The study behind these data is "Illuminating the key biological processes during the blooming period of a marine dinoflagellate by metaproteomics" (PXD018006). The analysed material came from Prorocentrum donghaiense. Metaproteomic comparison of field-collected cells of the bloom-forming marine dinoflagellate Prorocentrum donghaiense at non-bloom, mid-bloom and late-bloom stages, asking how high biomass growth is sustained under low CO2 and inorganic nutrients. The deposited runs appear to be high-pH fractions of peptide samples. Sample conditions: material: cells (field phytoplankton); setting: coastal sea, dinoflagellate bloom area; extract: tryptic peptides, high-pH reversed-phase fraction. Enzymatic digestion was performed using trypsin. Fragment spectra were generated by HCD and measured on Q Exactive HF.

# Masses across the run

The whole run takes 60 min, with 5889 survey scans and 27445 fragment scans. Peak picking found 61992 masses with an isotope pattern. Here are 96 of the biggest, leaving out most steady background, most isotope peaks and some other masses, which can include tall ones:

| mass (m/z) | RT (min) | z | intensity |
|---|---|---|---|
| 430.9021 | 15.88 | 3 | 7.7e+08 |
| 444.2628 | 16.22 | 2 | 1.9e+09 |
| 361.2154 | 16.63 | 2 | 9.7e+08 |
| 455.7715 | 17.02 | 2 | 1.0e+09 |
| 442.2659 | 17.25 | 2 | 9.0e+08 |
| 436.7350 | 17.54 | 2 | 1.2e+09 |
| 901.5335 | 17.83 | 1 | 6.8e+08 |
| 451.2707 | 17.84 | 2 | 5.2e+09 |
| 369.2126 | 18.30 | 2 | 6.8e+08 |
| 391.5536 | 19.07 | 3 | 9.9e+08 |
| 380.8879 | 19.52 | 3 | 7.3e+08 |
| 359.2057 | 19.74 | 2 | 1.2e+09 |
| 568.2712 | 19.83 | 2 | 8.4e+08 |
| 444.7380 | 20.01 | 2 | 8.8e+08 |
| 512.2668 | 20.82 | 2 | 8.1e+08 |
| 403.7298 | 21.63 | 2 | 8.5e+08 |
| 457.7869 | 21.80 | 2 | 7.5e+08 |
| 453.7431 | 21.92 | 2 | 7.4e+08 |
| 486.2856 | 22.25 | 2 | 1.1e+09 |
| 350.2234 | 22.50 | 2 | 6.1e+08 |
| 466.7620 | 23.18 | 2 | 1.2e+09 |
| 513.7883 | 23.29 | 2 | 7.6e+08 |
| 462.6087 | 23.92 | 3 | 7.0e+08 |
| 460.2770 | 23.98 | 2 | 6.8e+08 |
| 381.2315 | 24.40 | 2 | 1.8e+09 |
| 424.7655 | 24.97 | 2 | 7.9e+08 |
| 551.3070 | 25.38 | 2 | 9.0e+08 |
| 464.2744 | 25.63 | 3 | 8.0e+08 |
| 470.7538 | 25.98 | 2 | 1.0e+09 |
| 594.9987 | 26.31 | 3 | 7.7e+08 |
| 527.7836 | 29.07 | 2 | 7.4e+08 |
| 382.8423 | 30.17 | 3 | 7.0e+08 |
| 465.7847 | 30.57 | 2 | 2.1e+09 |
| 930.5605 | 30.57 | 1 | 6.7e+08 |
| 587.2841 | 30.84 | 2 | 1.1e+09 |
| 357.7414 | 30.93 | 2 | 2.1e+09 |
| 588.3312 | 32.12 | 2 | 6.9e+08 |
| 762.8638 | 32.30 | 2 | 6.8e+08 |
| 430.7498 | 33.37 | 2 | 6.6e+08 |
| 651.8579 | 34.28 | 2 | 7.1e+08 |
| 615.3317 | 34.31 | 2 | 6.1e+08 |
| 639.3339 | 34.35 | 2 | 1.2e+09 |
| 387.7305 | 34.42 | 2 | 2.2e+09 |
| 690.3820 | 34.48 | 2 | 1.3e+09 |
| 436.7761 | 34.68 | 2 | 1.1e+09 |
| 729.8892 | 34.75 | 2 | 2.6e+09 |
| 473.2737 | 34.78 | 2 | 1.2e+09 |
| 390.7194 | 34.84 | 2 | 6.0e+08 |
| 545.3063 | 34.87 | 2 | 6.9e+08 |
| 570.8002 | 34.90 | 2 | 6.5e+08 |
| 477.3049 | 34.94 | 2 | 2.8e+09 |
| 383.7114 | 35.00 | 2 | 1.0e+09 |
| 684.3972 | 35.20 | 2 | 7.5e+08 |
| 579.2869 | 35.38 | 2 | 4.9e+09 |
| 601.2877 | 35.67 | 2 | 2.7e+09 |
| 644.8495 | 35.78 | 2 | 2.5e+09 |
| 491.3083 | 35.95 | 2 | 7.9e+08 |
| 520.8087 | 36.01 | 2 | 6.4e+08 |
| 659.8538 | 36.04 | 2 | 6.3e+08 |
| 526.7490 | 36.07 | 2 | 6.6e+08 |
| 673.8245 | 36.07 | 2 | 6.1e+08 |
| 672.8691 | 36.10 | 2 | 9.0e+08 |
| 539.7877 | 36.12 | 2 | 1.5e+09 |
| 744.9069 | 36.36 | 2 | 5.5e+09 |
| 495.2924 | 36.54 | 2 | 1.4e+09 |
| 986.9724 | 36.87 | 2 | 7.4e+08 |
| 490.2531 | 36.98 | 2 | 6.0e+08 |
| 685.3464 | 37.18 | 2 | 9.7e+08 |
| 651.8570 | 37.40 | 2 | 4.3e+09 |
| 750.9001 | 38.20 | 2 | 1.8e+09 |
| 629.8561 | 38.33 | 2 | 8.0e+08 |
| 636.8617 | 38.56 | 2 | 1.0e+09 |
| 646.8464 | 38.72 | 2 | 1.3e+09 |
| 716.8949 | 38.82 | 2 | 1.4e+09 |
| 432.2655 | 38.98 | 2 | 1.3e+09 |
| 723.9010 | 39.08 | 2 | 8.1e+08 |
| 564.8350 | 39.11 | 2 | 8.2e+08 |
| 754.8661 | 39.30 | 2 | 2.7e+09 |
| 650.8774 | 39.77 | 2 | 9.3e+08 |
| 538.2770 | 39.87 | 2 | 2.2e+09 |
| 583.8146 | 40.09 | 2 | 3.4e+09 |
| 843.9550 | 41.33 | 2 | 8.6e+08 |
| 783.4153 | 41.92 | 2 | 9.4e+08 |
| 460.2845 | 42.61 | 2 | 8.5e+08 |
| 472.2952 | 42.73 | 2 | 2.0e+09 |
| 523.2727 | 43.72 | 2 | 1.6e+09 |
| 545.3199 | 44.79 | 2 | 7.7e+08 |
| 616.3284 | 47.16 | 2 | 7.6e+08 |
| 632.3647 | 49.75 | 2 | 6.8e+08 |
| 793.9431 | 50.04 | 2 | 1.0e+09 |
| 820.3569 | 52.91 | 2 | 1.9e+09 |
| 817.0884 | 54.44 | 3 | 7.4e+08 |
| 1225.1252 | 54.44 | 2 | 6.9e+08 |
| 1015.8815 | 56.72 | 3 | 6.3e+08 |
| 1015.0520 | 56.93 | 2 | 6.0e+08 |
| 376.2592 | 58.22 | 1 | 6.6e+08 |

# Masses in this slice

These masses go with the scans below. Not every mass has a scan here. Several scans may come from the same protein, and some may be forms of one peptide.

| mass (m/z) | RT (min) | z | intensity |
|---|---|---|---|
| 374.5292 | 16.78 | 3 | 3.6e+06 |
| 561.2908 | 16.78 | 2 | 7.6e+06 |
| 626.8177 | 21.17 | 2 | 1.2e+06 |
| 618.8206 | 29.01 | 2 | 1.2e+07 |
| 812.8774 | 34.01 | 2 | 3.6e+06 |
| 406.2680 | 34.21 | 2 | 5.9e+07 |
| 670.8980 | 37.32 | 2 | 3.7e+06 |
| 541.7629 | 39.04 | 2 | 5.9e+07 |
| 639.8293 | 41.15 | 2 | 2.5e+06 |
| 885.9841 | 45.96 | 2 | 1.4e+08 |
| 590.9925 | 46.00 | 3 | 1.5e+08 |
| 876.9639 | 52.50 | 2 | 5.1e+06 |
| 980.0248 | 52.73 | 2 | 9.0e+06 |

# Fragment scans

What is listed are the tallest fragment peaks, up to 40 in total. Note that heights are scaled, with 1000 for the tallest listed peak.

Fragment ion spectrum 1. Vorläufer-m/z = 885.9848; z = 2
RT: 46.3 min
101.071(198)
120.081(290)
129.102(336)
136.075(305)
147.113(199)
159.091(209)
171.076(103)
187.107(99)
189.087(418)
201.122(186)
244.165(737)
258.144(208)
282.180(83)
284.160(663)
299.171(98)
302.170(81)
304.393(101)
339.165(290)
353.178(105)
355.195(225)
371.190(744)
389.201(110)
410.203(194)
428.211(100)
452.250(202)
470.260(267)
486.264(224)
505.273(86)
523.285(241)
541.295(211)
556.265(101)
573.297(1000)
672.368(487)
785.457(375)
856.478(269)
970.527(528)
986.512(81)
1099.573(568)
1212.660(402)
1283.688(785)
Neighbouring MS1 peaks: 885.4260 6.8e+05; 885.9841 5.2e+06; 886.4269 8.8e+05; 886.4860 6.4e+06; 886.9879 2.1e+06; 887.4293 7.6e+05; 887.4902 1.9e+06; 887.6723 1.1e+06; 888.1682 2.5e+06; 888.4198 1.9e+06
Leading candidate: STISVALENALVSNQPK
Estimated confidence: near certain
Competing matches: -
Protein: Adenylyl-sulfate kinase (PCOR1329_LOCUS29596, A0ABN9SHM9, Prorocentrum cordatum)
Annotation: 101.071 immonium Q | 129.102 y1-H2O | 147.113 y1 | 171.076 b2-H2O | 187.107 int SV | 189.087 b2 | 201.122 int IS | 244.165 y2 | 258.144 int SVA | 284.160 b3-H2O | 299.171 int NAL | 302.170 b3 | 355.195 y3-NH3 | 371.190 b4-H2O | 389.201 b4 | 428.211 int ALEN | 470.260 b5-H2O | 486.264 y4 | 541.295 b6-H2O | 556.265 y5-NH3 | 573.297 y5 | 672.368 y6 | 785.457 y7 | 856.478 y8 | 970.527 y9 | 986.512 b10 | 1099.573 y10 | 1212.660 y11 | 1283.688 y12

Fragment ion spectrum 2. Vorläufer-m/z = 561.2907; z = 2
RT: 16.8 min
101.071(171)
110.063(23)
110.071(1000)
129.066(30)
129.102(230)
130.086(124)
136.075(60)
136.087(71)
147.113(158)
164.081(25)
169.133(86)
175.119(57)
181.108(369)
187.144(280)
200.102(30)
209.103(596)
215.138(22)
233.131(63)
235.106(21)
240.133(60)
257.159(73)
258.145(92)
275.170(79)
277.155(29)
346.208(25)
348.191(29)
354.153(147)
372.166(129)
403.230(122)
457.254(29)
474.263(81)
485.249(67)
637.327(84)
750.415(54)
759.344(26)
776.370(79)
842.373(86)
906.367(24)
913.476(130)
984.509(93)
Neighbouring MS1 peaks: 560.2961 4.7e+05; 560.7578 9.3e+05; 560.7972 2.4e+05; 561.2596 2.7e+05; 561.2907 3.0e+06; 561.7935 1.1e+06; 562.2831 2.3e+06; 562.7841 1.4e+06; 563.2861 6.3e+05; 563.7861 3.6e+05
Leading candidate: HAYIYAGAQK
Estimated confidence: near certain
Competing matches: -
Protein: phosphoserine transaminase (PCOR1329_LOCUS79045, A0ABN9XR52, Prorocentrum cordatum)
Annotation: 101.071 immonium Q | 110.071 immonium H | 129.066 int AG | 129.102 y1-H2O | 130.086 y1-NH3 | 136.075 immonium Y | 147.113 y1 | 181.108 a2 | 200.102 int AQ | 209.103 b2 | 235.106 int AY | 257.159 y2-H2O | 258.145 y2-NH3 | 275.170 y2 | 277.155 int YI | 346.208 y3 | 348.191 int AYI | 354.153 b3-H2O | 372.166 b3 | 403.230 y4 | 457.254 a4 | 474.263 y5 | 485.249 b4 | 637.327 y6 | 750.415 y7 | 776.370 b7 | 913.476 y8 | 984.509 y9

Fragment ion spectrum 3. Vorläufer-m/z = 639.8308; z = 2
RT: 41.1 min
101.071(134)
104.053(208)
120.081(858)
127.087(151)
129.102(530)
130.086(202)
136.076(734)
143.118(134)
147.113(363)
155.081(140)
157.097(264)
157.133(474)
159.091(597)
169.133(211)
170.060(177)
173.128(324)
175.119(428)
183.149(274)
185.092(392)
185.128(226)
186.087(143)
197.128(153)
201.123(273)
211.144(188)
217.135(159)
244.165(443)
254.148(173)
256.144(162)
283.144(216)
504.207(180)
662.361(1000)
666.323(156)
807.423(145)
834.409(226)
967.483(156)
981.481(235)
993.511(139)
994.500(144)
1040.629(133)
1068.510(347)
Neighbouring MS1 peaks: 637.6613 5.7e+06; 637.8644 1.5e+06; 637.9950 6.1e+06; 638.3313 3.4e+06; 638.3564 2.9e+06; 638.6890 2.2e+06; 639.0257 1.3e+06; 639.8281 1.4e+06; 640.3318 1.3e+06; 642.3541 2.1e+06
Leading candidate: IPSFGDPLGGYR
Estimated confidence: very likely
Competing matches: -
Protein: PA domain-containing protein (PCOR1329_LOCUS85471, A0ABN9YFM4, Prorocentrum cordatum)
Annotation: 120.081 immonium F | 136.076 immonium Y | 175.119 y1 | 183.149 a2 | 211.144 b2 | 504.207 int PSFGD | 662.361 y6 | 834.409 y8 | 981.481 y9 | 1068.510 y10

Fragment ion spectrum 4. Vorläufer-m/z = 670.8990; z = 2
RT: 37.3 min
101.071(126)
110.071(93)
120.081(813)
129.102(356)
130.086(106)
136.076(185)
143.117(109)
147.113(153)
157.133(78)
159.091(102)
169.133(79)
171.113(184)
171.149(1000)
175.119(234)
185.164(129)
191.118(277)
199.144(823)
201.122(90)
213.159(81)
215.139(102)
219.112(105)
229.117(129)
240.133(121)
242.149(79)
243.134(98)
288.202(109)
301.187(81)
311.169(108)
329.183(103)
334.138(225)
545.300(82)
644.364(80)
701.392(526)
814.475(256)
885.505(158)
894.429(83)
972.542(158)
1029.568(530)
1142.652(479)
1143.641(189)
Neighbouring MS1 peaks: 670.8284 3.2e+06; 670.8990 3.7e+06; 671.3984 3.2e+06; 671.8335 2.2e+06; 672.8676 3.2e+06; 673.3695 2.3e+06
Leading candidate: VVLGSALGVQELR
Estimated confidence: near certain
Competing matches: -
Protein: GAR domain-containing protein (PCOR1329_LOCUS26738, A0ABN9S9V8, Prorocentrum cordatum)
Annotation: 101.071 immonium Q | 143.117 int LG-CO | 171.113 int LG | 171.149 a2 | 175.119 y1 | 185.164 int VL-CO | 199.144 b2 | 213.159 int VL | 215.139 int EL-CO | 242.149 int ALG | 243.134 int EL | 288.202 y2 | 329.183 int LGSA | 545.300 y4 | 644.364 y5 | 701.392 y6 | 814.475 y7 | 885.505 y8 | 972.542 y9 | 1029.568 y10 | 1142.652 y11

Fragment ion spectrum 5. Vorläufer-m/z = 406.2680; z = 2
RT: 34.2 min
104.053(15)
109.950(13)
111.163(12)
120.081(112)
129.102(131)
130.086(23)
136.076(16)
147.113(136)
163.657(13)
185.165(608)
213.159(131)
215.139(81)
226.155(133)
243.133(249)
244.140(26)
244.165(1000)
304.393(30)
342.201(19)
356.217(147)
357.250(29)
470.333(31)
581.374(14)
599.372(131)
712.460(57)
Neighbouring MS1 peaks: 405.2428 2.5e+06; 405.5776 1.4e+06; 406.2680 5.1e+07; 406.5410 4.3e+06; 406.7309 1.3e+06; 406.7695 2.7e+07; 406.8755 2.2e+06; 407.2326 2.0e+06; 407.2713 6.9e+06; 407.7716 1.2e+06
Leading candidate: VLELIPK
Estimated confidence: toss-up
Competing matches: VIELLPK (toss-up)
The I/L forms fit the peaks equally well.
Protein: Sugar phosphate transporter domain-containing protein (PCOR1329_LOCUS36431, A0ABN9T7S5, Prorocentrum cordatum)
Annotation (first sequence): 129.102 y1-H2O | 130.086 y1-NH3 | 147.113 y1 | 185.165 a2 | 213.159 b2 | 215.139 int LE-CO | 226.155 y2-H2O | 243.133 int LE | 244.165 y2 | 342.201 b3 | 356.217 int LEL | 357.250 y3 | 470.333 y4 | 599.372 y5 | 712.460 y6

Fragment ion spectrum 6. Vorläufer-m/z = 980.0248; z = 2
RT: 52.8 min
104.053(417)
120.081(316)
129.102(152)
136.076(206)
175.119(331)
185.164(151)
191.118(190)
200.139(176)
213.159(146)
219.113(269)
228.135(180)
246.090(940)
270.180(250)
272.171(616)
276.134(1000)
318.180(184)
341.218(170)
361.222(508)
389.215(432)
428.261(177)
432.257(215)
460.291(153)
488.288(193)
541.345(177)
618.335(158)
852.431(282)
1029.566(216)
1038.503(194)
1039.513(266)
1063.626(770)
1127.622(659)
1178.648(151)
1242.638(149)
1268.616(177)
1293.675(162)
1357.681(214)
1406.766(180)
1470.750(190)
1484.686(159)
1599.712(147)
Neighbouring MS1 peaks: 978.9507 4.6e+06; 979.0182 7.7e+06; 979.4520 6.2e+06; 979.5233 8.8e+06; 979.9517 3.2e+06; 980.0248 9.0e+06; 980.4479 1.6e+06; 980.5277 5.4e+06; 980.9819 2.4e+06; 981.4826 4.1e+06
Leading candidate: AFGLVLDDPGVM[+15.9949]SVLGVPR as its M+1 isotope
Estimated confidence: likely
Competing matches: AFGLVLDDP[+15.9949]GVMSVLGVPR as its M+1 isotope (long shot)
These differ only in where the modification sits.
Protein: Uncharacterized protein (PCOR1329_LOCUS33387, A0ABN9SXB7, Prorocentrum cordatum)
Annotation (first sequence): 104.053 immonium M | 120.081 immonium F | 175.119 y1 | 185.164 int LV-CO | 191.118 a2 | 213.159 int LV | 219.113 b2 | 270.180 int GLV | 272.171 y2 | 276.134 b3 | 318.180 int FGL | 361.222 a4 | 389.215 b4 | 428.261 y4 | 460.291 a5 | 488.288 b5 | 541.345 y5 | 1063.626 y11-CH4SO | 1127.622 y11 | 1178.648 y12-CH4SO | 1293.675 y13-CH4SO | 1357.681 y13 | 1406.766 y14-CH4SO | 1470.750 y14

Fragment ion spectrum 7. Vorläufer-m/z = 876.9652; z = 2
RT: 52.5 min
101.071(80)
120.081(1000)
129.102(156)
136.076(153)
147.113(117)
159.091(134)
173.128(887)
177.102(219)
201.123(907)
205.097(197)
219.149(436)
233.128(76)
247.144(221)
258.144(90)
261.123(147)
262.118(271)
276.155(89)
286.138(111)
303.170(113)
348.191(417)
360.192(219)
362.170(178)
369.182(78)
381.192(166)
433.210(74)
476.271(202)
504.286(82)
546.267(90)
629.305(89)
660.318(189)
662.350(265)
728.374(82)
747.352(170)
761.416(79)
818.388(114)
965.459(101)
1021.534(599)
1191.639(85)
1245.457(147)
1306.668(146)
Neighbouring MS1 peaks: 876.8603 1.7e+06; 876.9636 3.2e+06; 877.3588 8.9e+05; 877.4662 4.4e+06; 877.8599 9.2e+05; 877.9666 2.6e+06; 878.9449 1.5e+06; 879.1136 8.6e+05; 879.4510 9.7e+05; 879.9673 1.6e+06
Leading candidate: TVFVDGLPYVWTVEK
Estimated confidence: near certain
Competing matches: -
Protein: RRM domain-containing protein (PCOR1329_LOCUS49685, A0ABN9ULS1, Prorocentrum cordatum)
Annotation: 120.081 immonium F | 129.102 y1-H2O | 136.076 immonium Y | 147.113 y1 | 159.091 immonium W | 173.128 a2 | 201.123 b2 | 219.149 int VF-CO | 233.128 int PY-CO | 247.144 int VF | 258.144 y2-H2O | 261.123 int PY | 276.155 y2 | 286.138 int DGL | 348.191 b3 | 360.192 int PYV | 362.170 int FVD | 476.271 y4 | 546.267 int PYVW | 662.350 y5 | 761.416 y6 | 1021.534 y8 | 1191.639 y10 | 1306.668 y11

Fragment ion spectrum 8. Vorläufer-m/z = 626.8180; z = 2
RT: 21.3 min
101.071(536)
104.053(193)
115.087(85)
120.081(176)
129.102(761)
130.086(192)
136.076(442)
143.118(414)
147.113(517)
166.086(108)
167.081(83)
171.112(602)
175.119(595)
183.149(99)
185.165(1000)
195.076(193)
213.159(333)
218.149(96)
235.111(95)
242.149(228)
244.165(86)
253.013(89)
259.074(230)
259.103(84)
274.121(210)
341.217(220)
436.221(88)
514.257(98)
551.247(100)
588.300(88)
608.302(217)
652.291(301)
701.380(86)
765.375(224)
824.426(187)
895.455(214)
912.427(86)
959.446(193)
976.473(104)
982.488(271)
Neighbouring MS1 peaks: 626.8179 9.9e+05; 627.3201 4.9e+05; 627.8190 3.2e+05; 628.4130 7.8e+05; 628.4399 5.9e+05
Leading candidate: VIQM[+15.9949]LTDM[+15.9949]AAK
Estimated confidence: near certain
Competing matches: -
Protein: Uncharacterized protein (PCOR1329_LOCUS36823, A0ABN9T960, Prorocentrum cordatum)
Annotation: 101.071 immonium Q | 104.053 immonium M | 129.102 y1-H2O | 130.086 y1-NH3 | 147.113 y1 | 185.165 a2 | 213.159 b2 | 218.149 y2 | 341.217 b3 | 436.221 y4 | 551.247 y5 | 588.300 y6-CH4SO | 652.291 y6 | 701.380 y7-CH4SO | 765.375 y7 | 976.473 y9-CH4SO

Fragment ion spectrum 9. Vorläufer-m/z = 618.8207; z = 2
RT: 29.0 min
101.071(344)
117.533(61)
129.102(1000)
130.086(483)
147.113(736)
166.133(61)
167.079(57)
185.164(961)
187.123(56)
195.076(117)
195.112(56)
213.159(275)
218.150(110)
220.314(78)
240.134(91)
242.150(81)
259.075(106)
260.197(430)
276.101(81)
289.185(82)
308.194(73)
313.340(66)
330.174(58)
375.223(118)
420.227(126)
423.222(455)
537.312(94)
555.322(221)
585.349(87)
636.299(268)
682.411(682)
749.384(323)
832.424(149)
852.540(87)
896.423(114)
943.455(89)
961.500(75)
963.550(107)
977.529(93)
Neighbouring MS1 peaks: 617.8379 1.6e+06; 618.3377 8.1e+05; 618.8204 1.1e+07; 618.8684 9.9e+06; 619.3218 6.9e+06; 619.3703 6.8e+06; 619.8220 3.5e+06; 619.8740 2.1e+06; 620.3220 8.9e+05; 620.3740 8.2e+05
Relative to scan 8, the neutral mass is about 15.99 Da lighter. Shared peaks include scan 8's b2, y1 and y2. Shifted by that mass: that scan's y4 to 420.227, y6 to 636.299, y7 to 749.384.
Leading candidate: VIQM[+15.9949]LTDMAAK
Estimated confidence: near certain
Competing matches: -
Protein: Uncharacterized protein (PCOR1329_LOCUS36823, A0ABN9T960, Prorocentrum cordatum)
Annotation: 101.071 immonium Q | 129.102 y1-H2O | 130.086 y1-NH3 | 147.113 y1 | 185.164 a2 | 213.159 b2 | 218.150 y2 | 242.150 int IQ | 276.101 int QM[+15.9949] | 289.185 y3 | 420.227 y4 | 636.299 y6 | 749.384 y7 | 832.424 y8-CH4SO | 896.423 y8

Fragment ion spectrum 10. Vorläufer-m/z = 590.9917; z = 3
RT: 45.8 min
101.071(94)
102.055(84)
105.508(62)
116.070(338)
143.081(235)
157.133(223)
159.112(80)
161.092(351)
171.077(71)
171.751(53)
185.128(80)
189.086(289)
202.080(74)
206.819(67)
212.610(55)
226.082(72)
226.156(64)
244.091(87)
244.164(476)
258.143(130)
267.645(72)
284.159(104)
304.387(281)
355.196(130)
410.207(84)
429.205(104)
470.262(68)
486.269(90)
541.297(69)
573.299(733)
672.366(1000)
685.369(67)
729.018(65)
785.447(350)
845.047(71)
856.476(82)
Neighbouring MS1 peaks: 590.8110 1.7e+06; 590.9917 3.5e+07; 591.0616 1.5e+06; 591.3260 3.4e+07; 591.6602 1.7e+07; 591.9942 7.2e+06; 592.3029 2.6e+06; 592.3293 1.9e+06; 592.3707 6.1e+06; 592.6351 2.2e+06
The same neutral mass as scan 1, at another charge. Shared peaks include scan 1's b2, y2, y4, y5, y6, y7 and y8.
Leading candidate: STISVALENALVSNQPK
Estimated confidence: very likely
Competing matches: -
Protein: Adenylyl-sulfate kinase (PCOR1329_LOCUS29596, A0ABN9SHM9, Prorocentrum cordatum)
Annotation: 101.071 immonium Q | 102.055 immonium E | 157.133 int AL-CO | 161.092 a2 | 171.077 b2-H2O | 185.128 int AL | 189.086 b2 | 202.080 int SN | 226.082 int EN-H2O | 226.156 y2-H2O | 244.091 int EN | 244.164 y2 | 258.143 int SVA | 284.159 b3-H2O | 355.196 y3-NH3 | 429.205 int VSNQ | 470.262 b5-H2O | 486.269 y4 | 541.297 b6-H2O | 573.299 y5 | 672.366 y6 | 785.447 y7 | 856.476 y8

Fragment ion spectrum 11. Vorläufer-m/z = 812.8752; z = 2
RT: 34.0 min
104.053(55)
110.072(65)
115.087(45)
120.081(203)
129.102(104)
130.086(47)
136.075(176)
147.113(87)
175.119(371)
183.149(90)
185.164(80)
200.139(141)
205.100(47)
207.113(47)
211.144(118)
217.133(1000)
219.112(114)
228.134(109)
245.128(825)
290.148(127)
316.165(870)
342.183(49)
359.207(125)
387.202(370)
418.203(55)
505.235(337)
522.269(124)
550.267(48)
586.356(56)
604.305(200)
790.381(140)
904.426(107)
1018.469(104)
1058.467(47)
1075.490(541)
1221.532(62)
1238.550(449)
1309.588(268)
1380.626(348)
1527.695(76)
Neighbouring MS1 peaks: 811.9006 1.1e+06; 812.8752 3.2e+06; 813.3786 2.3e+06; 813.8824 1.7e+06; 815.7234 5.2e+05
Leading candidate: PFAAYGNNWVSQDR
Estimated confidence: near certain
Competing matches: -
Protein: Ubiquitinyl hydrolase 1 (PCOR1329_LOCUS58402, A0ABN9VIN7, Prorocentrum cordatum)
Annotation: 120.081 immonium F | 136.075 immonium Y | 175.119 y1 | 217.133 a2 | 219.112 int FA | 245.128 b2 | 290.148 y2 | 316.165 b3 | 359.207 a4 | 387.202 b4 | 418.203 y3 | 505.235 y4 | 522.269 a5 | 550.267 b5 | 604.305 y5 | 790.381 y6 | 904.426 y7 | 1018.469 y8 | 1058.467 y9-NH3 | 1075.490 y9 | 1221.532 y10-NH3 | 1238.550 y10 | 1309.588 y11 | 1380.626 y12 | 1527.695 y13

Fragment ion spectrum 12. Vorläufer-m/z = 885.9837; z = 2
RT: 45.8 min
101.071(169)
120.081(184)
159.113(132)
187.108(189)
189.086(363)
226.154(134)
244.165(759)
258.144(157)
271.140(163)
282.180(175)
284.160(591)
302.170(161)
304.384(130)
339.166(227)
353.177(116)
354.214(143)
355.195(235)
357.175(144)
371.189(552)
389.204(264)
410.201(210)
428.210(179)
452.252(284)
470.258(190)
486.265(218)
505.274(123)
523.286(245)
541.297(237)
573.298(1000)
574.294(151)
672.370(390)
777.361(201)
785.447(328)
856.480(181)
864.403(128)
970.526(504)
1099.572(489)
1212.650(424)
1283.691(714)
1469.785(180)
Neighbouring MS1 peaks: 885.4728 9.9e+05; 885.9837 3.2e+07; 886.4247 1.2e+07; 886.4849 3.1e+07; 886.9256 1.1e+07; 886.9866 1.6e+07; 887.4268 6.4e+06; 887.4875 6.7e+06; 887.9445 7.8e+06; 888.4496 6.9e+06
The same neutral mass as scan 10, in a different charge state and at about the same time. Recurring here: that scan's b2, y2, y4, y5, y6, y7 and y8.
Leading candidate: STISVALENALVSNQPK
Estimated confidence: near certain
Competing matches: -
Protein: Adenylyl-sulfate kinase (PCOR1329_LOCUS29596, A0ABN9SHM9, Prorocentrum cordatum)
Annotation: 101.071 immonium Q | 159.113 int SV-CO | 187.108 int SV | 189.086 b2 | 226.154 y2-H2O | 244.165 y2 | 258.144 int SVA | 284.160 b3-H2O | 302.170 b3 | 339.166 int LEN-H2O | 354.214 y3-H2O | 355.195 y3-NH3 | 357.175 int LEN | 371.189 b4-H2O | 389.204 b4 | 428.210 int ALEN | 470.258 b5-H2O | 486.265 y4 | 541.297 b6-H2O | 573.298 y5 | 672.370 y6 | 785.447 y7 | 856.480 y8 | 970.526 y9 | 1099.572 y10 | 1212.650 y11 | 1283.691 y12 | 1469.785 y14

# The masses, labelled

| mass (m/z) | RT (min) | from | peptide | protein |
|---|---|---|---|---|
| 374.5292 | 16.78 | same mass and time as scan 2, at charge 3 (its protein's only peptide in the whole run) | HAYIYAGAQK | phosphoserine transaminase (A0ABN9XR52) (rests on one peptide) |
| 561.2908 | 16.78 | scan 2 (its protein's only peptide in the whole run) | HAYIYAGAQK | phosphoserine transaminase (A0ABN9XR52) (rests on one peptide) |
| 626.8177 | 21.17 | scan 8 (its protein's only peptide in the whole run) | VIQM[+15.9949]LTDM[+15.9949]AAK | Uncharacterized protein (A0ABN9T960) (rests on one peptide) |
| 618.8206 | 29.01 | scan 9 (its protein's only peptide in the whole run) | VIQM[+15.9949]LTDMAAK | Uncharacterized protein (A0ABN9T960) (rests on one peptide) |
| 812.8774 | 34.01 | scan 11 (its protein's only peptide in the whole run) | PFAAYGNNWVSQDR | Ubiquitinyl hydrolase 1 (A0ABN9VIN7) (rests on one peptide) |
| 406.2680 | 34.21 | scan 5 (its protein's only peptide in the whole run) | VLELIPK (I or L uncertain) | Sugar phosphate transporter domain-containing protein (A0ABN9T7S5) (rests on one peptide) |
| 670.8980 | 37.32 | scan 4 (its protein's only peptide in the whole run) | VVLGSALGVQELR | GAR domain-containing protein (A0ABN9S9V8) (rests on one peptide) |
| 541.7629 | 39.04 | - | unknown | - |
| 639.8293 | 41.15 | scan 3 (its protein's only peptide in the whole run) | IPSFGDPLGGYR | PA domain-containing protein (A0ABN9YFM4) (rests on one peptide) |
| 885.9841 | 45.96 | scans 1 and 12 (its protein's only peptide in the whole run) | STISVALENALVSNQPK | Adenylyl-sulfate kinase (A0ABN9SHM9) (rests on one peptide) |
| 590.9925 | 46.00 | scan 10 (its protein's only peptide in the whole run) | STISVALENALVSNQPK | Adenylyl-sulfate kinase (A0ABN9SHM9) (rests on one peptide) |
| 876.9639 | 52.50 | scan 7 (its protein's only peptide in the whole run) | TVFVDGLPYVWTVEK | RRM domain-containing protein (A0ABN9ULS1) (rests on one peptide) |
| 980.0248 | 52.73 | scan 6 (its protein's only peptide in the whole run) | AFGLVLDDPGVM[+15.9949]SVLGVPR as its M+1 isotope (site uncertain) | Uncharacterized protein (A0ABN9SXB7) (rests on one peptide) |